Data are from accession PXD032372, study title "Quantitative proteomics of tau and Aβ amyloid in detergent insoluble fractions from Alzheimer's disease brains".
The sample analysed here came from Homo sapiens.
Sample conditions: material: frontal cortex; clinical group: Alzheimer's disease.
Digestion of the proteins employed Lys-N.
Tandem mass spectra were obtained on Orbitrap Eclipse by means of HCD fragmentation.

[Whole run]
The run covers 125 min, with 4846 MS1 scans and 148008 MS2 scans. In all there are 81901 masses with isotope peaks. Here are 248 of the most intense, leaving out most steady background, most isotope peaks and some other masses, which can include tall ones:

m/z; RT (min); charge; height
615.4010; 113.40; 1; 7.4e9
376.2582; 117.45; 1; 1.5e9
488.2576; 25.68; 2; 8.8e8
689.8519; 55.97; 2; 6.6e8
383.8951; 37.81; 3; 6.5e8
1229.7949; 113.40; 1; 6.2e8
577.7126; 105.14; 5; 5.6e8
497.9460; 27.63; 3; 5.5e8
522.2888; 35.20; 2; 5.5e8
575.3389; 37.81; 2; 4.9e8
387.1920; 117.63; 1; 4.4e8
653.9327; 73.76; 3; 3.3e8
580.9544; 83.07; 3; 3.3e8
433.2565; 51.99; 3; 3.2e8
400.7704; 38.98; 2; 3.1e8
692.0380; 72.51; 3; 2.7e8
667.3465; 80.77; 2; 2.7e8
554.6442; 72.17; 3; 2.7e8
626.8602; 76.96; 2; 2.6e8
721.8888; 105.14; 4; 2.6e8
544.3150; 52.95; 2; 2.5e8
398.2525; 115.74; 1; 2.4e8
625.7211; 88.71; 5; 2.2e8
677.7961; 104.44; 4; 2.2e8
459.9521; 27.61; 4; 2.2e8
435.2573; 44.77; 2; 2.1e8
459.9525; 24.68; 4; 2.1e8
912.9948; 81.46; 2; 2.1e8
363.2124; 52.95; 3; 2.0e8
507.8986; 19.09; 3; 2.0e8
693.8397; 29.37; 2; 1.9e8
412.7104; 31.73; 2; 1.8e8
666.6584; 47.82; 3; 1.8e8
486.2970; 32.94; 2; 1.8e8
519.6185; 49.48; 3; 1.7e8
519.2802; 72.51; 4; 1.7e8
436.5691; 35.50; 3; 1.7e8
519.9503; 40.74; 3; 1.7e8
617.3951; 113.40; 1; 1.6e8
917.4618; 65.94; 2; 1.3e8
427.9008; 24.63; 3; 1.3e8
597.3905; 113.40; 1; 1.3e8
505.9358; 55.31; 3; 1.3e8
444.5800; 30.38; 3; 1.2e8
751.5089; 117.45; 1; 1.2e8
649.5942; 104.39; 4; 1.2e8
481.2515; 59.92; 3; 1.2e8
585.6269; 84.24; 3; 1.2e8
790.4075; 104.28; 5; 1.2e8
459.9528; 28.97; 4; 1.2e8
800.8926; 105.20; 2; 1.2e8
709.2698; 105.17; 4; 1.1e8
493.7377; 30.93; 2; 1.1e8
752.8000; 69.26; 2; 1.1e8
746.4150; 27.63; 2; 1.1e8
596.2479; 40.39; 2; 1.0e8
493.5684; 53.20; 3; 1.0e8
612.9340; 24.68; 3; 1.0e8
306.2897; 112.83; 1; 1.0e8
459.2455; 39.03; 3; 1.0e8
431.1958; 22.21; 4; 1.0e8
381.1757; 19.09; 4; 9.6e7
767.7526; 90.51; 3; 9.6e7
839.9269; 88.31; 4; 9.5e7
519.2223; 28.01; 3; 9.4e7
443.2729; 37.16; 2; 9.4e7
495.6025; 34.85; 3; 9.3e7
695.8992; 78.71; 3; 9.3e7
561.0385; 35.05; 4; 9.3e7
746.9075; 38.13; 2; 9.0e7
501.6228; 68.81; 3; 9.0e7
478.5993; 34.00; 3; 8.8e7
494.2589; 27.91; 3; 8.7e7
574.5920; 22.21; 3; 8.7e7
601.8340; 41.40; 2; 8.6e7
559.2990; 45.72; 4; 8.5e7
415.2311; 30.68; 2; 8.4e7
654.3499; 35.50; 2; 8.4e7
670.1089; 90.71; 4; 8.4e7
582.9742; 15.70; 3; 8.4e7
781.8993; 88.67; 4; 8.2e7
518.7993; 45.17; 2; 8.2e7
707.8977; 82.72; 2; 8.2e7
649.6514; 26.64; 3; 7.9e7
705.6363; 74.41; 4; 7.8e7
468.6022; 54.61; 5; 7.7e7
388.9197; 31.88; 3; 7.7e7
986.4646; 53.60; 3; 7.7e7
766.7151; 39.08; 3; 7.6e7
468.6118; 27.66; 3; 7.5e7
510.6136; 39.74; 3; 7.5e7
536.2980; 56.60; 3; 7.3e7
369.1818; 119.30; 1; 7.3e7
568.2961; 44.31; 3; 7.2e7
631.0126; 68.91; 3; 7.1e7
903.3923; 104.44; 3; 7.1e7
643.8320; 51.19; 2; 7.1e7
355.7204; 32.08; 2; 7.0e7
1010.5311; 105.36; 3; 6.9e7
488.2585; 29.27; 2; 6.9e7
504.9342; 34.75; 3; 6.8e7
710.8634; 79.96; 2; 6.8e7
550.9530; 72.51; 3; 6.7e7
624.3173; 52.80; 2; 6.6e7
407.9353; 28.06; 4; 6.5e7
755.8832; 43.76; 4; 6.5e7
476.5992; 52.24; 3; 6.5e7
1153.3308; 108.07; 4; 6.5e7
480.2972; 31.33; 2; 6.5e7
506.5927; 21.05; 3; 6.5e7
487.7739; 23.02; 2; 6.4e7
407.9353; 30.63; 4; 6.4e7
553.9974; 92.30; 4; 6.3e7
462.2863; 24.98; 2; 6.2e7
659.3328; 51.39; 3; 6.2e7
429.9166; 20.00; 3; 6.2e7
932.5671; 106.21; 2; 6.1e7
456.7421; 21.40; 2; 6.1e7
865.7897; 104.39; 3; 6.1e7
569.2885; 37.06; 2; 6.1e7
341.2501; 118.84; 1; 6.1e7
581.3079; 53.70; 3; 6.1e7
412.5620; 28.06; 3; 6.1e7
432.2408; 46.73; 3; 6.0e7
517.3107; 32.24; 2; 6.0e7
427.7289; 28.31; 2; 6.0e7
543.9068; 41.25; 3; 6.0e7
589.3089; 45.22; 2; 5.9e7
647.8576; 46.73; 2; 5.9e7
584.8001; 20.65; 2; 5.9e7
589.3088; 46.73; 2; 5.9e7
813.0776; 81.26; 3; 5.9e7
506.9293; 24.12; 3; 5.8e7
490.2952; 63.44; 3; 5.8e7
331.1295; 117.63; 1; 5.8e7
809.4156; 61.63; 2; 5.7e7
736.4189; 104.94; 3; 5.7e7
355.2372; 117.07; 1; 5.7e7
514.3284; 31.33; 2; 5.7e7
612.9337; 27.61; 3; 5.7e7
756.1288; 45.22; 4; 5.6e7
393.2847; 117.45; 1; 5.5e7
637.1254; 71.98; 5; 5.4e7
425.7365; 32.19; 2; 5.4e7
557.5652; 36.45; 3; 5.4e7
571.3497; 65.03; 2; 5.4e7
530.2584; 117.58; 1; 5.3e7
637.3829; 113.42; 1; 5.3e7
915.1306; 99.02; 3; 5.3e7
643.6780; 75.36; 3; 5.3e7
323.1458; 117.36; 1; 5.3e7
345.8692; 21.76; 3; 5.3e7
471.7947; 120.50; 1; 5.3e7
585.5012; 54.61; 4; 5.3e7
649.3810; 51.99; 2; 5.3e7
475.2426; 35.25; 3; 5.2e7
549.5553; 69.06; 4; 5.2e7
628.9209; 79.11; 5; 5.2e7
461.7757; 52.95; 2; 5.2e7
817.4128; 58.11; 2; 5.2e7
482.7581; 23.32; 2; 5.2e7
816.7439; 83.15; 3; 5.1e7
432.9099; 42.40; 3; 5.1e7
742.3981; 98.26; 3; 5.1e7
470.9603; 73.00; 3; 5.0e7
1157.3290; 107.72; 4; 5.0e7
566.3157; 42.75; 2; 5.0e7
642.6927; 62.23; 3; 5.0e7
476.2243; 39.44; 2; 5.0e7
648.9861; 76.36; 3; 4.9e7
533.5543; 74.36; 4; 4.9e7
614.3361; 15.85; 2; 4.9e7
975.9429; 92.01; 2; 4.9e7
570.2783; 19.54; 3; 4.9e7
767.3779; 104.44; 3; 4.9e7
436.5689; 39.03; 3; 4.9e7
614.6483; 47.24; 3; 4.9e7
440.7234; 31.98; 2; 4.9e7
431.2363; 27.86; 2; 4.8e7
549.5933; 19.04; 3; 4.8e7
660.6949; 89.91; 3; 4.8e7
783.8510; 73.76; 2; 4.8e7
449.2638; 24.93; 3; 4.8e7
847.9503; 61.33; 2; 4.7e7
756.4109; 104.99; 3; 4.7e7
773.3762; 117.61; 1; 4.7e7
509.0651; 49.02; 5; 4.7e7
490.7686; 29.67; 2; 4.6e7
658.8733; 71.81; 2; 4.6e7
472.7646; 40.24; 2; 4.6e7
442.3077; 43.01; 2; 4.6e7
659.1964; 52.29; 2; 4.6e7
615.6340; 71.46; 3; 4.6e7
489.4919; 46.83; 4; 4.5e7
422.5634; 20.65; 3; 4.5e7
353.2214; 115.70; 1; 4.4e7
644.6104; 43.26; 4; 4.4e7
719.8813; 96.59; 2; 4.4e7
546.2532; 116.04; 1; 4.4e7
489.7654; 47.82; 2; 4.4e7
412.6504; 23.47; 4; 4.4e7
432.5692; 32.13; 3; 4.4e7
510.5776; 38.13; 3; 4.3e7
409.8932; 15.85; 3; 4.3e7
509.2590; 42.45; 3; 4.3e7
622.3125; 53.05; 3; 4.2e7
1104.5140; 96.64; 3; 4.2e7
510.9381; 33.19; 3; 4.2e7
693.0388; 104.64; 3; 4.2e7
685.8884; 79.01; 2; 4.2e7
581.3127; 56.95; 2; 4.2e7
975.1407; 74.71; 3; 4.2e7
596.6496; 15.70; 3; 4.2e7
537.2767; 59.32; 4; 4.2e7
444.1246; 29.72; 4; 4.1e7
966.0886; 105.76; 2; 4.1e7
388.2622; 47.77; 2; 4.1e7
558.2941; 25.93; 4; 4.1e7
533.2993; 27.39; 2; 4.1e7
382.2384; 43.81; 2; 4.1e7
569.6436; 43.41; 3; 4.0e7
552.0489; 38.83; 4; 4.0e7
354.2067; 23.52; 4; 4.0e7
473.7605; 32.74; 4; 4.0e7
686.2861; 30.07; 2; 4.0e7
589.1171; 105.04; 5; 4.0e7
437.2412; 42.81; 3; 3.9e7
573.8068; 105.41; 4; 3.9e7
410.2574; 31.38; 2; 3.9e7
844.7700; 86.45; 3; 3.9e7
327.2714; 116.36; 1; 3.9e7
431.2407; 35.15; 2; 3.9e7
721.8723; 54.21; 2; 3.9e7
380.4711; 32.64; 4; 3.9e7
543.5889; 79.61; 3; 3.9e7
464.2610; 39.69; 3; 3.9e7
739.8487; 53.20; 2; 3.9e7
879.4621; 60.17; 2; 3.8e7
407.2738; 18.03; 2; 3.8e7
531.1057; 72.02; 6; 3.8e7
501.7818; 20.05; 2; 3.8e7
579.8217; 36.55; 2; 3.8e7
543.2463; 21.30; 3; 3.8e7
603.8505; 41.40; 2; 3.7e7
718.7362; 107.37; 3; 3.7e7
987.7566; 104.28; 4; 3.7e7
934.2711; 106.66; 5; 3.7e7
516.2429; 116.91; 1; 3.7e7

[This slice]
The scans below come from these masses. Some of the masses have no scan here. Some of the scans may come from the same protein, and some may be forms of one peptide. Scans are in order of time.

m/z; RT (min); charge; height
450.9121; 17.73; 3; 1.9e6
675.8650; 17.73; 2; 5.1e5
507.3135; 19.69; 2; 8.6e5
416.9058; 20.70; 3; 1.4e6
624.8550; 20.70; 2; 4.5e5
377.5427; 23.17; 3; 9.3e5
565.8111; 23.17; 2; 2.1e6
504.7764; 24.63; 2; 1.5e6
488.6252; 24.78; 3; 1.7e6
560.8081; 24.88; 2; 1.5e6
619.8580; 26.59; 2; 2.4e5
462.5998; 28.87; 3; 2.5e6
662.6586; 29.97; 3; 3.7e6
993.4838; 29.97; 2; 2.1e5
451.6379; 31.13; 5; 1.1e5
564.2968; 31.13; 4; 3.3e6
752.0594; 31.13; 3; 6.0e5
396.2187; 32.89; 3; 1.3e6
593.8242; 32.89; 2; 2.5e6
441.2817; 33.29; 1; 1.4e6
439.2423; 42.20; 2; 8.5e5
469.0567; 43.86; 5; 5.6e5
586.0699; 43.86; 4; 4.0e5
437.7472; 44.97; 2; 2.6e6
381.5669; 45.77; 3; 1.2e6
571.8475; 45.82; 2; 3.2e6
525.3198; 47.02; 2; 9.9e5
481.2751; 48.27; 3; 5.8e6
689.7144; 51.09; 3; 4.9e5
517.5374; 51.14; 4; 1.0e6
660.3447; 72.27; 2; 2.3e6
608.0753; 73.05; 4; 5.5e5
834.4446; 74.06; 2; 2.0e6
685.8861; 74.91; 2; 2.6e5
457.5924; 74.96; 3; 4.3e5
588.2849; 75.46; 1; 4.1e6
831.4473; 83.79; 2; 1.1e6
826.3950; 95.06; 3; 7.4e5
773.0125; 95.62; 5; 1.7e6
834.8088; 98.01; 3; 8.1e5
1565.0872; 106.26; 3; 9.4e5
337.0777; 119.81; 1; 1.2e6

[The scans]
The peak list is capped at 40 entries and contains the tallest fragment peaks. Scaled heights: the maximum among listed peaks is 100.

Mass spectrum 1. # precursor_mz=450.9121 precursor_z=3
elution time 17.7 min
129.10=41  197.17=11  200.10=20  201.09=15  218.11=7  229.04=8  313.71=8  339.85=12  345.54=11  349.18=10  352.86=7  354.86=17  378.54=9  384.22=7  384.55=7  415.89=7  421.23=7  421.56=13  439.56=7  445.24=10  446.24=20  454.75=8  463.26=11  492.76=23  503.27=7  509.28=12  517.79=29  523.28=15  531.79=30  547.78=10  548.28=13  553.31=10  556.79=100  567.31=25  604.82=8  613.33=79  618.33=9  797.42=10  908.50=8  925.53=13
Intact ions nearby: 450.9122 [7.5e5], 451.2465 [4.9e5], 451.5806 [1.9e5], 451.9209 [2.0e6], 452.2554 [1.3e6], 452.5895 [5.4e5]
Assignments: y2 (218.11); y10 2+ (547.78); b8 (925.53); b8 2+ (463.26); b9 2+ (531.79); b10 2+ (567.31); y2-H2O (200.10); y2-NH3 (201.09); b8-NH3 (908.50); b8-NH3 2+ (454.75); b9-NH3 2+ (523.28); parent-NH3 3+ (445.24)
Peptide: KQRQLAEAHAQA
How sure: 90%

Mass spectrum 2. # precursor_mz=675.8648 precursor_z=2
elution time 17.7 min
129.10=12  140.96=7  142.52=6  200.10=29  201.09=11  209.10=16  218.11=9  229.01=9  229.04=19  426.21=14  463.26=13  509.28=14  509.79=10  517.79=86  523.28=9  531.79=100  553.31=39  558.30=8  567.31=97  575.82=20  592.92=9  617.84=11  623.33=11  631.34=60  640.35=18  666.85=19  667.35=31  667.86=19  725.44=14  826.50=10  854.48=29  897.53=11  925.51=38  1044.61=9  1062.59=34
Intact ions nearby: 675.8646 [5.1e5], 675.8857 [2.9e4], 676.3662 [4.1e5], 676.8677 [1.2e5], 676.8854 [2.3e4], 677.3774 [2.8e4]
Same neutral mass as scan 1, at another charge and at about the same time. Recurring here: that scan's b8, b8 2+, b9 2+, b10 2+ and y2.
Assignments: y2 (218.11); y4 (426.21); b6 (725.44); b7 (854.48); b8 (925.51); b8 2+ (463.26); b9 (1062.59); b9 2+ (531.79); b10 2+ (567.31); b11 2+ (631.34); y2-H2O (200.10); y2-NH3 (201.09); b9-NH3 2+ (523.28); b10-H2O 2+ (558.30); a8 (897.53); parent-NH3 2+ (667.35); internal AH (209.10)
Peptide: KQRQLAEAHAQA
How sure: 99%

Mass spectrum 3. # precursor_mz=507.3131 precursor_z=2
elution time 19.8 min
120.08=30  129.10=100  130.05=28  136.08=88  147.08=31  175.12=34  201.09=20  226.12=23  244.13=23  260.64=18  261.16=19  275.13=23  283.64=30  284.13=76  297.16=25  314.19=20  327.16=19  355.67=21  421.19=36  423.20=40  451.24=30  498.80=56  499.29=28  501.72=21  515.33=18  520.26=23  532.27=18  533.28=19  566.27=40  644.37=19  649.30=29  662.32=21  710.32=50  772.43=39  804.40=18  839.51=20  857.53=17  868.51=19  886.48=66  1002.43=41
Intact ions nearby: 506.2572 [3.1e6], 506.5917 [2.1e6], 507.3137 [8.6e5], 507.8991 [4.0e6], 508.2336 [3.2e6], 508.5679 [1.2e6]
Assignments: y1 (175.12); y4 (515.33); y5 (644.37); y6 (772.43); b4 (499.29); b7 (839.51); y5-NH3 2+ (314.19); y7-NH3 (868.51); parent-NH3 2+ (498.80)
Peptide: KLQEALRR
How sure: 85%
Close rivals: KLEQLARR, 10%
Different peptides fit this precursor.

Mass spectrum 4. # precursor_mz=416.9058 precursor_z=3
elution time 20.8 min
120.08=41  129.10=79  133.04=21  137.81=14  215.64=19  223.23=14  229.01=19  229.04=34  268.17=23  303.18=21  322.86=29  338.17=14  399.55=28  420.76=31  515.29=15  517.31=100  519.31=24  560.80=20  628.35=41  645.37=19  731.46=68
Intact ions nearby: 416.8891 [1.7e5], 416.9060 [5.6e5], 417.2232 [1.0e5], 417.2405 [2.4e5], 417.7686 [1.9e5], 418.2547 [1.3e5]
Assignments: y2 (303.18); y4 (517.31); y5 (645.37); b2 2+ (129.10); y5-NH3 (628.35); imm F (120.08)
Peptide: KKFAEQTLRQ
How sure: 90%

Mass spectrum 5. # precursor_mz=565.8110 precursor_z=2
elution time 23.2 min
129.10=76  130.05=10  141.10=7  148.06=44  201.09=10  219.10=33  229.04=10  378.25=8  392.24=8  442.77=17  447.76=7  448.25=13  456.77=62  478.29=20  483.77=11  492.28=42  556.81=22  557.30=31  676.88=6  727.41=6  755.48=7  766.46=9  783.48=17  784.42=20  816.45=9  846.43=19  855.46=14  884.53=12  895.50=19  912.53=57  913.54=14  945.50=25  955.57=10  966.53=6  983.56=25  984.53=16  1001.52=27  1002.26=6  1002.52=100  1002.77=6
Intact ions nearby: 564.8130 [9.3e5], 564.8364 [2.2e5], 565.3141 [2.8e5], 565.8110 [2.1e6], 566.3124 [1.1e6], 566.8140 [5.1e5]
Assignments: y1 (148.06); y2 (219.10); y8 (846.43); y9 (945.50); y10 (1002.52); b8 (783.48); b8 2+ (392.24); b9 (912.53); b9 2+ (456.77); b10 (983.56); b10 2+ (492.28); y1-H2O (130.05); y2-H2O (201.09); b8-NH3 (766.46); b9-NH3 (895.50); b9-H2O 2+ (447.76); b9-NH3 2+ (448.25); b10-NH3 (966.53); b10-NH3 2+ (483.77); a9 (884.53); a10 (955.57); parent-H2O 2+ (556.81); parent-NH3 2+ (557.30)
Peptide: KGVARLSAEAE
How sure: 99%

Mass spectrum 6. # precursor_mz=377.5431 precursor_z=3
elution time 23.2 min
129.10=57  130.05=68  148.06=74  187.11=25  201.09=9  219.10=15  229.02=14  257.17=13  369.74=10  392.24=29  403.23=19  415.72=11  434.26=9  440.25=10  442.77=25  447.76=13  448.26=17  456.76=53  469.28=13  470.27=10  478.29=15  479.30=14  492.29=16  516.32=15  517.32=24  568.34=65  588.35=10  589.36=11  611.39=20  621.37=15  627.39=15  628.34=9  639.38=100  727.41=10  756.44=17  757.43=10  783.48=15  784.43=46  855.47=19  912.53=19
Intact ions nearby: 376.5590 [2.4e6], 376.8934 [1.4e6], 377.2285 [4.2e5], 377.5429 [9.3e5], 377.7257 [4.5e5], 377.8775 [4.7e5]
Same neutral mass as scan 5, in a different charge state and at about the same time. The peaks in common include scan 5's b8, b8 2+, b9, b9 2+, b10 2+, y1 and y2.
Assignments: y1 (148.06); y2 (219.10); b8 (783.48); b8 2+ (392.24); b9 (912.53); b9 2+ (456.76); b10 2+ (492.29); y1-H2O (130.05); y2-H2O (201.09); b9-H2O 2+ (447.76); b9-NH3 2+ (448.26)
Peptide: KGVARLSAEAE
How sure: 90%

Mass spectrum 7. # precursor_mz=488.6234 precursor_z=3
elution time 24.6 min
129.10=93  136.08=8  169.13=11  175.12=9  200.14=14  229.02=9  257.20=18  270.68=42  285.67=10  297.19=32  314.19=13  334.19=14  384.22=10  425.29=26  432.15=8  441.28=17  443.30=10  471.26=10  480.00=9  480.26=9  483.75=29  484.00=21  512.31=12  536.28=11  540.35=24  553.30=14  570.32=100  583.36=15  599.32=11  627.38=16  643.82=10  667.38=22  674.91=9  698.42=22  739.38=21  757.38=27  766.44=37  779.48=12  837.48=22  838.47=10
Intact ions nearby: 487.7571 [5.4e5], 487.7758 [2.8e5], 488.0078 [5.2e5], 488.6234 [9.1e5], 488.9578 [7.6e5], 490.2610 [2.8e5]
Assignments: y4 (443.30); y5 (540.35); y5 2+ (270.68); y6 (627.38); y6 2+ (314.19); y7 (698.42); b2 (200.14); b4 (441.28); b5 (570.32); b5 2+ (285.67); b6 (667.38); b6 2+ (334.19); b7 (766.44); b8 (837.48); y8-H2O (779.48); b5-NH3 (553.30); internal KK (257.20); internal PAK (297.19)
Peptide: KAQLEPVASPAKKP
How sure: 99%

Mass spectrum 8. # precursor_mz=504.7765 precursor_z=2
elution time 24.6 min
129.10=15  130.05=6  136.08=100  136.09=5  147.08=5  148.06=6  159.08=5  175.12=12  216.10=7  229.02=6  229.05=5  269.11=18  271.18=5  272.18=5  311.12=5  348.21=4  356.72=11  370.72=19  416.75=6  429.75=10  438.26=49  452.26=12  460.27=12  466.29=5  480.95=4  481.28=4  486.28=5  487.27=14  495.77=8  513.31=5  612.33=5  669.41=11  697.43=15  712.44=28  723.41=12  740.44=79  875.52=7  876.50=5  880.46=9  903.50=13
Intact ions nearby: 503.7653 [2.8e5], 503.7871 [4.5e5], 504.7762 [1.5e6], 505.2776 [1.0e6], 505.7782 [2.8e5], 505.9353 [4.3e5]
Assignments: y2 (269.11); y8 (880.46); b4 (513.31); b6 (669.41); b7 (740.44); b7 2+ (370.72); b8 (903.50); b8 2+ (452.26); b7-NH3 (723.41); a7 (712.44); parent-H2O 2+ (495.77); imm Y (136.08)
Peptide: KLRDVGAYS
How sure: 99%

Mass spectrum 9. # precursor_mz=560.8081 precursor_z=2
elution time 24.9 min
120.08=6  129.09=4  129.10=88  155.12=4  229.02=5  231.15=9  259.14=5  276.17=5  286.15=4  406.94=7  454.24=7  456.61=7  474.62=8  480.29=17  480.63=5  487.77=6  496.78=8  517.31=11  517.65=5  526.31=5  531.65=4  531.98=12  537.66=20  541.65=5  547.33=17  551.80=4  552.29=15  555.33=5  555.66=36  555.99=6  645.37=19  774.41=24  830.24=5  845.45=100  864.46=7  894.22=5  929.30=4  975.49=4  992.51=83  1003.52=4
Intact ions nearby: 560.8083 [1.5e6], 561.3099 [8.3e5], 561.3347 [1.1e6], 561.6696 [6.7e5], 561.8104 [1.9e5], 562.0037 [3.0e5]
Assignments: y4 (517.31); y5 (645.37); y6 (774.41); y7 (845.45); y8 (992.51); b2 (276.17); b8 2+ (487.77); y2-NH3 (286.15); y8-NH3 (975.49); b2-NH3 (259.14); parent-H2O 2+ (551.80); parent-NH3 2+ (552.29); imm F (120.08)
Peptide: KFAEQTLRQ
How sure: 99%

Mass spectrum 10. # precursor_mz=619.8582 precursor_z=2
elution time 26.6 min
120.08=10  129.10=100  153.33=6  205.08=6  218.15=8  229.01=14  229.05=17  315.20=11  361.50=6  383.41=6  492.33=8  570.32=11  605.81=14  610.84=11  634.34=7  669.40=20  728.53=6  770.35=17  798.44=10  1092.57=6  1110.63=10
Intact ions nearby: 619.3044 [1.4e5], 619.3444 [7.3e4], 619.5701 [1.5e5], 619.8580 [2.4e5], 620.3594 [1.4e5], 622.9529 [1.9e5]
Compared with scan 7, this peptide measures about 225.15 Da lighter. The peaks in common include that scan's b5. Shifted by that mass: scan 7's y4 to 218.15 (y2 here), y5 to 315.20 (y3 here).
Assignments: y2 (218.15); y3 (315.20); y7 (669.40); y8 (798.44); y11 (1110.63); b5 (570.32); y1-H2O (129.10)
Peptide: KAQLEPVASPAK
How sure: 90%

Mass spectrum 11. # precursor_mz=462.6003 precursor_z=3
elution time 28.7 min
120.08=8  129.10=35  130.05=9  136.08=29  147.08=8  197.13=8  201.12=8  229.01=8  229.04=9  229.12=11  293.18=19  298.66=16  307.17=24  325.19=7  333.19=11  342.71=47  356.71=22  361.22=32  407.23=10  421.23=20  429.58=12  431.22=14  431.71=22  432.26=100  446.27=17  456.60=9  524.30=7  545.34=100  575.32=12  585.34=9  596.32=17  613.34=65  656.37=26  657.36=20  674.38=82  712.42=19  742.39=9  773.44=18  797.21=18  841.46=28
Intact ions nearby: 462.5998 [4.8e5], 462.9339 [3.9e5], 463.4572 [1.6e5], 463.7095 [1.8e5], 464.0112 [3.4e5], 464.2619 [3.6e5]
Assignments: y3 (361.22); y4 (432.26); y5 (545.34); y6 (674.38); y7 (773.44); b5 (613.34); b5 2+ (307.17); b6 (712.42); b6 2+ (356.71); b7 (841.46); b7 2+ (421.23); y6-H2O (656.37); y6-NH3 (657.36); b5-NH3 (596.32); b5-NH3 2+ (298.66); a5 (585.34); parent-H2O 3+ (456.60); internal EV-CO (201.12); internal EV (229.12)
Peptide: KRQAEVELASRV
How sure: 90%

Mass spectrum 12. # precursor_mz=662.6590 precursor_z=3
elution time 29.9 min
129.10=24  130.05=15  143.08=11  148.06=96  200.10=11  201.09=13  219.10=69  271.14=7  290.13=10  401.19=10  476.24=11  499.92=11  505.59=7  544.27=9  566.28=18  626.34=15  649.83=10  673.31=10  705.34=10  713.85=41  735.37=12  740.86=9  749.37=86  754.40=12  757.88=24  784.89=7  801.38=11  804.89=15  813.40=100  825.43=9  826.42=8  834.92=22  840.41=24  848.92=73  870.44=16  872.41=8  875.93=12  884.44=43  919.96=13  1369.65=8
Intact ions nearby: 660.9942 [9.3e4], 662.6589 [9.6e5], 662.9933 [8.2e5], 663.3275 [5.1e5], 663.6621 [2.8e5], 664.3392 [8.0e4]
Assignments: y1 (148.06); y2 (219.10); y3 (290.13); b5 (544.27); b6 (673.31); b7 (801.38); b7 2+ (401.19); b8 (872.41); b12 2+ (649.83); b13 2+ (713.85); b14 2+ (749.37); b15 2+ (813.40); b16 2+ (848.92); b17 2+ (884.44); b18 2+ (919.96); y1-H2O (130.05); y2-H2O (201.09); b13-NH3 2+ (705.34); b14-NH3 2+ (740.86); b15-NH3 2+ (804.89); b16-NH3 2+ (840.41); b17-NH3 2+ (875.93); internal AA (143.08); internal QA (200.10); internal AQA (271.14)
Peptide: KQSAEEQAQARAQAQAAAE
How sure: 99%

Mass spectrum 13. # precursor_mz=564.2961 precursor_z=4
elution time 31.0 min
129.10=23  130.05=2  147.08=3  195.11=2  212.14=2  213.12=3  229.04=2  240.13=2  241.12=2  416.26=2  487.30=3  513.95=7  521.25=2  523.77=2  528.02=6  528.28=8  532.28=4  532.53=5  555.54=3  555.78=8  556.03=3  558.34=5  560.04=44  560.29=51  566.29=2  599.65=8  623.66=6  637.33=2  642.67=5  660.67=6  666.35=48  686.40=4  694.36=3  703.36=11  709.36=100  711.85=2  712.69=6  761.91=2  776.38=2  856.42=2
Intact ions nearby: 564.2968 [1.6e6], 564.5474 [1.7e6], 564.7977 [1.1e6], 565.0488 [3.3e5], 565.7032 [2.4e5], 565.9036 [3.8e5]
Assignments: y1 (147.08); y3 (416.26); y4 (487.30); y5 (558.34); y6 (686.40); y14 3+ (513.95); y16 3+ (599.65); y17 3+ (642.67); y18 3+ (666.35); y19 3+ (709.36); b15 3+ (566.29); y1-NH3 (130.05); y14-NH3 2+ (761.91); b2-H2O (240.13); b2-NH3 (241.12); b13-NH3 2+ (711.85); b14-NH3 2+ (776.38); parent-NH3 4+ (560.04); parent-NH3 4+ isotope (560.29)
Peptide: KEAEQEAARRAQAEQAALRQ
How sure: 99%

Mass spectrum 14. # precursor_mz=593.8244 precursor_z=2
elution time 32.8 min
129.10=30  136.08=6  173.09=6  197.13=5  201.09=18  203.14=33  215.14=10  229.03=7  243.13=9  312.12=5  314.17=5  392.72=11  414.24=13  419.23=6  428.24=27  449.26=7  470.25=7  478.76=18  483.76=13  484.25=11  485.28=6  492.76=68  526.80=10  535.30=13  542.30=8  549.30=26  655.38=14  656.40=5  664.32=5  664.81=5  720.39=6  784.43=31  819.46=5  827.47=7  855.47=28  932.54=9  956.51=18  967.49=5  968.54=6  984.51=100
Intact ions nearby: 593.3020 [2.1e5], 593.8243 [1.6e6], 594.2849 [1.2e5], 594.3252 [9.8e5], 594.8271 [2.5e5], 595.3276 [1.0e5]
Assignments: y2 (203.14); b4 (542.30); b5 (655.38); b6 (784.43); b6 2+ (392.72); b7 (855.47); b7 2+ (428.24); b8 (984.51); b8 2+ (492.76); b9 2+ (549.30); b7-H2O 2+ (419.23); b8-H2O 2+ (483.76); a7 (827.47); a8 (956.51); internal EA-CO (173.09); internal EA (201.09); internal EL-CO (215.14); internal EL (243.13)
Peptide: KRQELEAELA
How sure: 99%

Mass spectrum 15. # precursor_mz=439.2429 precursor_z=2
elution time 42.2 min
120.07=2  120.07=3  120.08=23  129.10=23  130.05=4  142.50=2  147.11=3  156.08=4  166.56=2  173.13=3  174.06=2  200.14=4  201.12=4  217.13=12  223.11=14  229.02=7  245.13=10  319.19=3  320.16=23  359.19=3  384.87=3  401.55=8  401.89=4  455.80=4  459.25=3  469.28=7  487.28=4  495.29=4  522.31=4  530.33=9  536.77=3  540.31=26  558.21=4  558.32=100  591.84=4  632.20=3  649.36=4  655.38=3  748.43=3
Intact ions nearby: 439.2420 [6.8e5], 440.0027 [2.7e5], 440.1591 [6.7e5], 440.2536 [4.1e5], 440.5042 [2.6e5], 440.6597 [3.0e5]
Assignments: y2 (223.11); y3 (320.16); b2 (200.14); b5 (487.28); b6 (558.32); b7 (655.38); b5-H2O (469.28); b6-H2O (540.31); b7-H2O 2+ (319.19); a6 (530.33); internal TV-CO (173.13); internal TV (201.12); internal PF-CO (217.13); internal PF (245.13); imm F (120.08)
Peptide: KATVSAPFG
How sure: 99%

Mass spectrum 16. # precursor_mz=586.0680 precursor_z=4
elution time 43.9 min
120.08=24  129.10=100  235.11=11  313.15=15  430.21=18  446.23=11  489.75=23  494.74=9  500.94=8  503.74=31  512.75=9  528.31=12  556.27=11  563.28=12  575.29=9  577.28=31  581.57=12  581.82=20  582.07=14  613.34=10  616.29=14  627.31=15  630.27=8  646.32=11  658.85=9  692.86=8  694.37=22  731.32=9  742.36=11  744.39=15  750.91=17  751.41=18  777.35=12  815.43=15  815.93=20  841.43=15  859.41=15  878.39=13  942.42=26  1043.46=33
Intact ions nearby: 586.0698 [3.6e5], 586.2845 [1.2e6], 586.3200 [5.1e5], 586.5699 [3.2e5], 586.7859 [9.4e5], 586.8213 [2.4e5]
Assignments: y4 (446.23); y5 (575.29); y6 (646.32); y12 2+ (658.85); y13 2+ (694.37); y14 2+ (750.91); y14 3+ (500.94); y15 2+ (815.43); b5 (613.34); parent-H2O 4+ (581.57); parent-NH3 4+ (581.82); parent-NH3 4+ isotope (582.07); y14 2+ isotope (751.41); y15 2+ isotope (815.93)
Peptide: KRQAEVELASRVKAEAEAARE
How sure: 90%
Probably mixed in: KTAEDAKDFF (2+, m/z 586.29): y2 (313.15); b6 (616.29); y5 (627.31); b7 (744.39); b8 (859.41); y8 (942.42); y9 (1043.46)

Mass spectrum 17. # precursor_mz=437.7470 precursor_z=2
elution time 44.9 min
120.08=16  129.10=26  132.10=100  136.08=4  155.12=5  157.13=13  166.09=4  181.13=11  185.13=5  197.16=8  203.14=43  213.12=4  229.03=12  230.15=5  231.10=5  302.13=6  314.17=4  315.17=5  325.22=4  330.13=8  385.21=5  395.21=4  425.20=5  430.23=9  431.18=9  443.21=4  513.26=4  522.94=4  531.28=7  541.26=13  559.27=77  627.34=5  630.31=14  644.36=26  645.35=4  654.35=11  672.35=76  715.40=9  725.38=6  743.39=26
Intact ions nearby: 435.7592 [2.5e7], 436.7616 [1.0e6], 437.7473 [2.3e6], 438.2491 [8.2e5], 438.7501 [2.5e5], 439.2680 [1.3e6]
Assignments: y1 (132.10); y2 (203.14); y6 (645.35); b2 (230.15); b4 (430.23); b5 (559.27); b6 (672.35); b7 (743.39); y2-H2O (185.13); b2-NH3 (213.12); b5-H2O (541.26); b6-H2O (654.35); b7-H2O (725.38); a5 (531.28); a6 (644.36); internal TE (231.10); internal TEA (302.13); internal AEI (314.17); internal EAE (330.13); internal AEIA (385.21); internal TEAE (431.18); internal EAEI (443.21)
Peptide: KTEAEIAL
How sure: 99%

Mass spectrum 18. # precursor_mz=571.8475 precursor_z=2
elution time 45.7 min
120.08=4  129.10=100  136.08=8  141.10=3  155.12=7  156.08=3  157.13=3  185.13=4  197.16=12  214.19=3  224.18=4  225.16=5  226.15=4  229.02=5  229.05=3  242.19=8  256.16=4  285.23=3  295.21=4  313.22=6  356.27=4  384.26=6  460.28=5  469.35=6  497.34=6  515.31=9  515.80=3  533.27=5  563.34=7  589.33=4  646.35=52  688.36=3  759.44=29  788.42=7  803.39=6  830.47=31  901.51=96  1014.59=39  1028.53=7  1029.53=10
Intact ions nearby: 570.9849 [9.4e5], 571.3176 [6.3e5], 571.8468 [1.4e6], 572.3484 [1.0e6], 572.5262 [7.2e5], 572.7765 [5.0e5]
Assignments: y4 (460.28); y5 (589.33); y6 (646.35); y7 (759.44); y8 (830.47); y9 (901.51); y10 (1014.59); b2 (242.19); b3 (313.22); b4 (384.26); b5 (497.34); b2-H2O (224.18); b2-NH3 (225.16); b3-H2O (295.21); a2 (214.19); a3 (285.23); a4 (356.27); a5 (469.35); parent-NH3 2+ (563.34); internal LA-CO (157.13); internal LA (185.13); internal LAA (256.16)
Peptide: KLAAIGEATRL
How sure: 99%

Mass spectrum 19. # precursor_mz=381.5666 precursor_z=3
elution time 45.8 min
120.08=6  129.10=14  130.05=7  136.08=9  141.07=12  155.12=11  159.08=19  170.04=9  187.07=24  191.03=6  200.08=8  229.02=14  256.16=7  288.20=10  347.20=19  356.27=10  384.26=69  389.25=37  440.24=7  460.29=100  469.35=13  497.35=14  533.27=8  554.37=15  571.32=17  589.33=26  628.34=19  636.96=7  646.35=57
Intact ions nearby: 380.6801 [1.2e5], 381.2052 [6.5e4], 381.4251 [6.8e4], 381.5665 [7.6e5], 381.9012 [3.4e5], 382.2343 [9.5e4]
Same neutral mass as scan 18, in a different charge state and at about the same time. The peaks in common include scan 18's b4, b5, y4, y5 and y6.
Assignments: y2 (288.20); y3 (389.25); y4 (460.29); y5 (589.33); y6 (646.35); b4 (384.26); b5 (497.35); b6 (554.37); y5-H2O (571.32); y6-H2O (628.34); a4 (356.27); a5 (469.35); internal GE-CO (159.08); internal GE (187.07)
Peptide: KLAAIGEATRL
How sure: 99%

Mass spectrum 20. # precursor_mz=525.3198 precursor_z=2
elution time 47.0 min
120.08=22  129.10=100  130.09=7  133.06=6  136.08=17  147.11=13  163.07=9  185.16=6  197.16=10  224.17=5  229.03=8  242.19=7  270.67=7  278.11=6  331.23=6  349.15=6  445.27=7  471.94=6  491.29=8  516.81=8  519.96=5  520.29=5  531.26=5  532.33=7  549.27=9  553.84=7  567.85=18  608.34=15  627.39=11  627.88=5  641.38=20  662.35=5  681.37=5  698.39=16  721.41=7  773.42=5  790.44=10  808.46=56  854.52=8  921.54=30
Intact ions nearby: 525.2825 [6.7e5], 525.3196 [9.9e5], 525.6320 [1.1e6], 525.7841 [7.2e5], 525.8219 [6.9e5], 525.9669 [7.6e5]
Assignments: y1 (147.11); y3 (331.23); y4 (445.27); y5 (608.34); y7 (808.46); y8 (921.54); b2 (242.19); b7 (790.44); y1-H2O (129.10); y1-NH3 (130.09); b2-H2O (224.17); b7-NH3 (773.42); parent-NH3 2+ (516.81); internal YNA (349.15); imm Y (136.08)
Peptide: KLSIYNALK
How sure: 99%

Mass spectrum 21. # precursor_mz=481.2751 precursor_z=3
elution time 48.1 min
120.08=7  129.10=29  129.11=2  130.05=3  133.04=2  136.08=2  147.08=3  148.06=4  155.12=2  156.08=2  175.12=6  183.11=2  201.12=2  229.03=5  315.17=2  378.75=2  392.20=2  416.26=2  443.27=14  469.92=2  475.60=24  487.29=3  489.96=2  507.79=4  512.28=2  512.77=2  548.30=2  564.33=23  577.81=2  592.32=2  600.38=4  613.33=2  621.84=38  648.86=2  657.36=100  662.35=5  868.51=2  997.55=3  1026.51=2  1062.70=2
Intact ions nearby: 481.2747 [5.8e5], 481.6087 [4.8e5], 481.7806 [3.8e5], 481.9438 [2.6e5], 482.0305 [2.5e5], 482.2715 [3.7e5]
Assignments: y1 (175.12); y3 (416.26); y4 (487.29); y5 (600.38); y6 2+ (378.75); y7 2+ (443.27); y8 2+ (507.79); y9 2+ (564.33); y10 2+ (621.84); y11 2+ (657.36); b3 (315.17); b10 2+ (577.81); y7-NH3 (868.51); y8-NH3 (997.55); y10-NH3 2+ (613.33); y11-NH3 2+ (648.86); b2-NH3 (183.11); parent-NH3 3+ (475.60); imm R (129.11)
Peptide: KADIEERLAQLR
How sure: 99%

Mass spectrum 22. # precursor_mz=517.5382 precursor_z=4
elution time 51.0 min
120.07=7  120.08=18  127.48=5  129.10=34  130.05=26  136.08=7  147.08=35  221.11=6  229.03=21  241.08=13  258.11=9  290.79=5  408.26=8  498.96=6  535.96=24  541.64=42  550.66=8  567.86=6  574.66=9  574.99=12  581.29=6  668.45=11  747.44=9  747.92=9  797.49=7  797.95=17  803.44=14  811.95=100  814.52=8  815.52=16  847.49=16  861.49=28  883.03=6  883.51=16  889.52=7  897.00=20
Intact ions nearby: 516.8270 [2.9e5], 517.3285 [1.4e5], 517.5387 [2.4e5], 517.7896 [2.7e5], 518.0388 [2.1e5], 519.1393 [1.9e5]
Assignments: y1 (147.08); b13 2+ (747.44); b14 2+ (811.95); b14 3+ (541.64); b15 2+ (861.49); b15 3+ (574.66); b16 2+ (897.00); y1-NH3 (130.05); y2-NH3 (258.11); b14-NH3 2+ (803.44); b15 3+ isotope (574.99)
Peptide: KANEALRLRLQAEEVAQQ
How sure: 90%

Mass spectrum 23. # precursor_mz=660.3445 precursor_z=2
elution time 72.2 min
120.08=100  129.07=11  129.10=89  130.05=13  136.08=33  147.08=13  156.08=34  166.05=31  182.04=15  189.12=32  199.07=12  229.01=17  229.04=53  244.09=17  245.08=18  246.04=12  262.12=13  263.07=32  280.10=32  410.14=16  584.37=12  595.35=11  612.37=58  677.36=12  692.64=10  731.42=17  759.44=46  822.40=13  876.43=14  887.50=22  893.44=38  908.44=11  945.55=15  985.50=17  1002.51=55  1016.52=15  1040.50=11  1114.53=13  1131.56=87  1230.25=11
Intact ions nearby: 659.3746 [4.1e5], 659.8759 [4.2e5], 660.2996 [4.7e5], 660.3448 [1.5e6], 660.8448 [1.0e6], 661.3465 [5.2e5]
Assignments: y2 (189.12); b5 (612.37); b6 (759.44); b7 (887.50); b8 (1002.51); b9 (1131.56); b5-NH3 (595.35); b8-NH3 (985.50); b9-NH3 (1114.53); a5 (584.37); internal QD (244.09); internal DE (245.08); imm F (120.08)
Peptide: KLEQLFQDEVA
How sure: 99%

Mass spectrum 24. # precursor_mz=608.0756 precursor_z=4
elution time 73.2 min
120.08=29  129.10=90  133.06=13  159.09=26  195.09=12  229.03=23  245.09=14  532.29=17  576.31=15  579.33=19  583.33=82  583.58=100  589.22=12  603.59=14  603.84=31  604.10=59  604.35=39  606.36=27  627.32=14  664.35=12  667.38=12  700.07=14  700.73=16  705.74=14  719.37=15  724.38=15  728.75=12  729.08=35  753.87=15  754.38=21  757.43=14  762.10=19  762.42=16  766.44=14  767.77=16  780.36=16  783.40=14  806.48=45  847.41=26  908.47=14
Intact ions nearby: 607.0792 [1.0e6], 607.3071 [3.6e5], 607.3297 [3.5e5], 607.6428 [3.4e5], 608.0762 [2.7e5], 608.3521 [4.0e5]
Assignments: y5 (606.36); y7 (806.48); b10 2+ (576.31); b13 2+ (719.37); y1-H2O (129.10); b14-H2O 2+ (753.87); b16-NH3 2+ (847.41); imm F (120.08); b14-H2O 2+ isotope (754.38)
Peptide: KAVTGYRDPYTGQSVSLFQALK
How sure: 60%
Close rivals: none of these, 40%

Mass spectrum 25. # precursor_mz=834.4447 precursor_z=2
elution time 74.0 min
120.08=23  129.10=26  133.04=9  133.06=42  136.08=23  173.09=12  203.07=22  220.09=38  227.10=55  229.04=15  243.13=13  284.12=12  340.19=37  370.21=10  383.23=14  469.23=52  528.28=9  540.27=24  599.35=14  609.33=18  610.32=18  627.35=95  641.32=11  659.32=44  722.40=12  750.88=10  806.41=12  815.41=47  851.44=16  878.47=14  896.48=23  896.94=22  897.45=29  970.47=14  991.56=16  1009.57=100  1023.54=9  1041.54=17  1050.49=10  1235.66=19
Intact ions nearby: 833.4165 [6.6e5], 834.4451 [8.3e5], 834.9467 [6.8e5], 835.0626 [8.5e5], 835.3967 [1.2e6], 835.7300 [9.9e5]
Assignments: y6 (659.32); y10 (1041.54); b5 (528.28); b6 (627.35); b9 (896.48); b10 (1009.57); b12 (1235.66); y2-H2O (173.09); y6-H2O (641.32); y10-H2O (1023.54); b6-H2O (609.33); b6-NH3 (610.32); b9-H2O (878.47); b10-H2O (991.56); a6 (599.35); internal PE (227.10); internal EL (243.13); internal LPE (340.19); internal AQAV (370.21); internal PATL (383.23); internal PELE (469.23); internal PELEA (540.27)
Peptide: KEAQAVPATLPELEAT
How sure: 90%

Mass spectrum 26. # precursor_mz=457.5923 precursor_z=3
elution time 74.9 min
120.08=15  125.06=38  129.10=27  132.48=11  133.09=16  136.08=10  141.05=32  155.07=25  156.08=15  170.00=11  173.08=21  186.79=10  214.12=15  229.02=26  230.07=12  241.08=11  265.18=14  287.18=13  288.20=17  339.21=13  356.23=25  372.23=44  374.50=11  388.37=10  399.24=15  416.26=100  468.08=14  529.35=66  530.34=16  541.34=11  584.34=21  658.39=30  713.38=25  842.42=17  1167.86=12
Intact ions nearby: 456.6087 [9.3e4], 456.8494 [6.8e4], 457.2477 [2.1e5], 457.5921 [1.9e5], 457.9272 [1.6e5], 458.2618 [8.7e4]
Assignments: y2 (288.20); y3 (416.26); y4 (529.35); y4 2+ (265.18); y5 (658.39); b3 (356.23); b5 (584.34); b6 (713.38); b7 (842.42); y3-NH3 (399.24); b3-NH3 (339.21)
Peptide: KNLLDEELQRL
How sure: 99%

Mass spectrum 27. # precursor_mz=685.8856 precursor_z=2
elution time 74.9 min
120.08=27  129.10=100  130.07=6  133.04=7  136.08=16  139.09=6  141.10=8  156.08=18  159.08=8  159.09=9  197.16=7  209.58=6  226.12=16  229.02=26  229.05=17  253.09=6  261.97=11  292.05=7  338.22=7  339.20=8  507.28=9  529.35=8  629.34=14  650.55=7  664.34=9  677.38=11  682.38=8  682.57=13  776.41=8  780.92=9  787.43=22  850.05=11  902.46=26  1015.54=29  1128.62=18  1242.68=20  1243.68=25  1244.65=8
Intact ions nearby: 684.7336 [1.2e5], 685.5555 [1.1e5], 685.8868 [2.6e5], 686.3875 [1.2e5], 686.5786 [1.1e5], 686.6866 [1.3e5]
Assignments: y4 (529.35); y6 (787.43); y7 (902.46); y8 (1015.54); y9 (1128.62); y10 (1242.68); b2-NH3 (226.12); b3-H2O (338.22); b3-NH3 (339.20); parent-NH3 2+ (677.38); y10 isotope (1243.68)
Peptide: KNLLDEELQRL
How sure: 99%

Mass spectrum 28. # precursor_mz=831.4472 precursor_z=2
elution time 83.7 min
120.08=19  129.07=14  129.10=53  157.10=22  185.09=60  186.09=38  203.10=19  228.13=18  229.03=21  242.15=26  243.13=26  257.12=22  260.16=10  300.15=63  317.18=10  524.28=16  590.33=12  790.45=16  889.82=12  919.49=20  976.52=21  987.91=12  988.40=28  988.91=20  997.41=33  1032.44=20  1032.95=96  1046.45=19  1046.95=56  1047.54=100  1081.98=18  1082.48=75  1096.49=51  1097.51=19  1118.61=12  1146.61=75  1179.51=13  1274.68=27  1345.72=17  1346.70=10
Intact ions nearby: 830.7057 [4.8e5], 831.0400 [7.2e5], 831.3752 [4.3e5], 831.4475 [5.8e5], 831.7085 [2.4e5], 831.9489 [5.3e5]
Assignments: y2 (260.16); y3 (317.18); b5 (590.33); b7 (790.45); b8 (919.49); b9 (976.52); b10 (1047.54); b10 2+ (524.28); b11 (1146.61); b12 (1274.68); b13 (1345.72); y2-H2O (242.15); y2-NH3 (243.13); y3-NH3 (300.15); a11 (1118.61); internal GAV (228.13); internal QAG (257.12)
Peptide: KGIYQSLEGAVQAGQL
How sure: 99%

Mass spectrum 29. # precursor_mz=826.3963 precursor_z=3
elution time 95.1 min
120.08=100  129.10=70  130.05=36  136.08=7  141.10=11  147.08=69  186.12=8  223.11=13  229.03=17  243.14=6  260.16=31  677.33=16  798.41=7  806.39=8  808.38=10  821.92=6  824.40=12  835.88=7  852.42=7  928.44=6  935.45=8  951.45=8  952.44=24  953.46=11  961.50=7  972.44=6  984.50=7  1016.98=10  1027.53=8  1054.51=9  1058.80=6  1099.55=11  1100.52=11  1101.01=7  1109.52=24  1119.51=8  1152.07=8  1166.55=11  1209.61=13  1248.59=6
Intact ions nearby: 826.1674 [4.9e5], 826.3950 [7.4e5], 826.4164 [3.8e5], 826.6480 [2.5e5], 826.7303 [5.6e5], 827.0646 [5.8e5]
Assignments: y1 (147.08); y2 (260.16); b6 (677.33); b7 (824.40); b8 (952.44); b14 2+ (852.42); b17 2+ (1016.98); b19 2+ (1109.52); y1-NH3 (130.05); y2-NH3 (243.14); y20-NH3 2+ (1166.55); b7-H2O (806.39); b19-H2O 2+ (1100.52); b19-NH3 2+ (1101.01); imm F (120.08); imm Y (136.08)
Peptide: KENAAYFQFFSDVREAEGQLQ
How sure: 90%

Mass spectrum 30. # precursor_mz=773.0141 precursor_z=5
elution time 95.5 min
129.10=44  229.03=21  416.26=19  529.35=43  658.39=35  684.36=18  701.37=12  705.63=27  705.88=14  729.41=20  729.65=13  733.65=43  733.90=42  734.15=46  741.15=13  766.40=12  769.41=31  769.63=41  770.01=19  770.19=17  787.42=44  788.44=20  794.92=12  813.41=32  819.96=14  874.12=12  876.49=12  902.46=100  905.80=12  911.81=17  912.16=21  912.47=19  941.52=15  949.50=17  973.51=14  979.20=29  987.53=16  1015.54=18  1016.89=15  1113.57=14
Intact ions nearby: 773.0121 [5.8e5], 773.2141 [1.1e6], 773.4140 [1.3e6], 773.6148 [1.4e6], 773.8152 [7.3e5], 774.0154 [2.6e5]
Compared with scan 27, the neutral mass is about 2490.28 Da heavier. Recurring here: scan 27's y4, y6, y7 and y8.
Assignments: y3 (416.26); y4 (529.35); y5 (658.39); y6 (787.42); y7 (902.46); y8 (1015.54); y21 3+ (874.12); y24 3+ (979.20); y25 3+ (1016.89); b6 (684.36); b7 (813.41); b14 2+ (819.96); b15 2+ (876.49); b19 2+ (1113.57); b23 3+ (911.81); b24 3+ (949.50); parent-H2O 5+ (769.41)
Peptide: KAQVEQELTTLRLQLEETDHQKNLLDEELQRL
How sure: 90%

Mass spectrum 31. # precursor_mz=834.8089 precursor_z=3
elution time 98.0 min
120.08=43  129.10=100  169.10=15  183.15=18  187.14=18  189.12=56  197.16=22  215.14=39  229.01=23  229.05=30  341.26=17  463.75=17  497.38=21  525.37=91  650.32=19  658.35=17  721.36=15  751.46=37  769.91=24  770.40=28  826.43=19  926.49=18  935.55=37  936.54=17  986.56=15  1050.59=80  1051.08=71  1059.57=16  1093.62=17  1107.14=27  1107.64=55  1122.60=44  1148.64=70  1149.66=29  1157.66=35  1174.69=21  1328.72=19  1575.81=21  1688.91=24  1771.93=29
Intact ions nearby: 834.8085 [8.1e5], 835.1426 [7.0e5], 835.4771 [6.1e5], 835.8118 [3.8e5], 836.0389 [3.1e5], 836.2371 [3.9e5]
Assignments: y2 (189.12); y12 (1328.72); b3 (341.26); b5 (525.37); b7 (751.46); b9 (935.55); b12 (1174.69); b20 2+ (1050.59); b21 2+ (1107.14); b22 2+ (1157.66); b22-H2O 2+ (1148.64); a5 (497.38); b21 2+ isotope (1107.64)
Peptide: KVLALPEPSPAAPTLRSELELTLG
How sure: 90%

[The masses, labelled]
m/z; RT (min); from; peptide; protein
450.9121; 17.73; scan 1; KQRQLAEAHAQA; PLEC
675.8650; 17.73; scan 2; KQRQLAEAHAQA; PLEC
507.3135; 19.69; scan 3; KLQEALRR; PLEC
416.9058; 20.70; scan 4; KKFAEQTLRQ; PLEC
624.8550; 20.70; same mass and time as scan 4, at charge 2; KKFAEQTLRQ; PLEC
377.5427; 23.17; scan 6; KGVARLSAEAE; PLEC
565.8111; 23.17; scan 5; KGVARLSAEAE; PLEC
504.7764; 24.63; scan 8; KLRDVGAYS; PLEC
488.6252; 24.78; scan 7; KAQLEPVASPAKKP; PLEC
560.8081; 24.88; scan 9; KFAEQTLRQ; PLEC
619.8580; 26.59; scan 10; KAQLEPVASPAK; PLEC
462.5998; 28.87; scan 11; KRQAEVELASRV; PLEC
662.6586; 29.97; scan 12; KQSAEEQAQARAQAQAAAE; PLEC
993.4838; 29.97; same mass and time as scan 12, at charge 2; KQSAEEQAQARAQAQAAAE; PLEC
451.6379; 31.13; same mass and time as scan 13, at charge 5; KEAEQEAARRAQAEQAALRQ; PLEC
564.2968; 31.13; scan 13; KEAEQEAARRAQAEQAALRQ; PLEC
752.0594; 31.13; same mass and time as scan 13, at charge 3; KEAEQEAARRAQAEQAALRQ; PLEC
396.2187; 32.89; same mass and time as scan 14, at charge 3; KRQELEAELA; PLEC
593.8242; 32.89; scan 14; KRQELEAELA; PLEC
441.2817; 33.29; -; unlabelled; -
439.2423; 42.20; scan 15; KATVSAPFG; PLEC
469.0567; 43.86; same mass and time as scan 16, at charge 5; KRQAEVELASRVKAEAEAARE; PLEC
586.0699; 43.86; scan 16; KRQAEVELASRVKAEAEAARE; PLEC
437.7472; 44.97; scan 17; KTEAEIAL; PLEC
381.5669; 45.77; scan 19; KLAAIGEATRL; PLEC
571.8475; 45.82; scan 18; KLAAIGEATRL; PLEC
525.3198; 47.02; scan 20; KLSIYNALK; PLEC
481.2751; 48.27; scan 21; KADIEERLAQLR; PLEC
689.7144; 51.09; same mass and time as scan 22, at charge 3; KANEALRLRLQAEEVAQQ; PLEC
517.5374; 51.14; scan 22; KANEALRLRLQAEEVAQQ; PLEC
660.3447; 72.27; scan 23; KLEQLFQDEVA; PLEC
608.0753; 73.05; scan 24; KAVTGYRDPYTGQSVSLFQALK (uncertain); PLEC, if the peptide is right
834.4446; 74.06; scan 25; KEAQAVPATLPELEAT; PLEC
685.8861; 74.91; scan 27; KNLLDEELQRL; PLEC
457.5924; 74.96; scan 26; KNLLDEELQRL; PLEC
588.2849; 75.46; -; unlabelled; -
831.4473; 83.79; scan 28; KGIYQSLEGAVQAGQL; PLEC
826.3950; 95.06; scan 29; KENAAYFQFFSDVREAEGQLQ; PLEC
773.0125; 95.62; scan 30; KAQVEQELTTLRLQLEETDHQKNLLDEELQRL; PLEC
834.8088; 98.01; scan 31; KVLALPEPSPAAPTLRSELELTLG; PLEC
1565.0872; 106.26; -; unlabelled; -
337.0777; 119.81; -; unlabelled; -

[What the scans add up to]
- Scans 1, 2, 3, 4, 5, 6, 7, 8, 9, 10, 11, 12, 13, 14, 15, 16, 17, 18, 19, 20, 21, 22, 23, 25, 26, 27, 28, 29, 30 and 31: 26 peptides of Plectin (PLEC, Q15149). These scans cover residues 477-492, 856-884, 1175-1209, 1250-1265, 1427-1440, 1508-1519, 1647-1667, 1774-1791, 1886-1895, 1975-1993, 2025-2036, 2255-2273, 2277-2296, 2308-2349, 2652-2662, 3044-3052, 3174-3182 and 4561-4569 of its 4684 residues. Scan 24 may belong here too.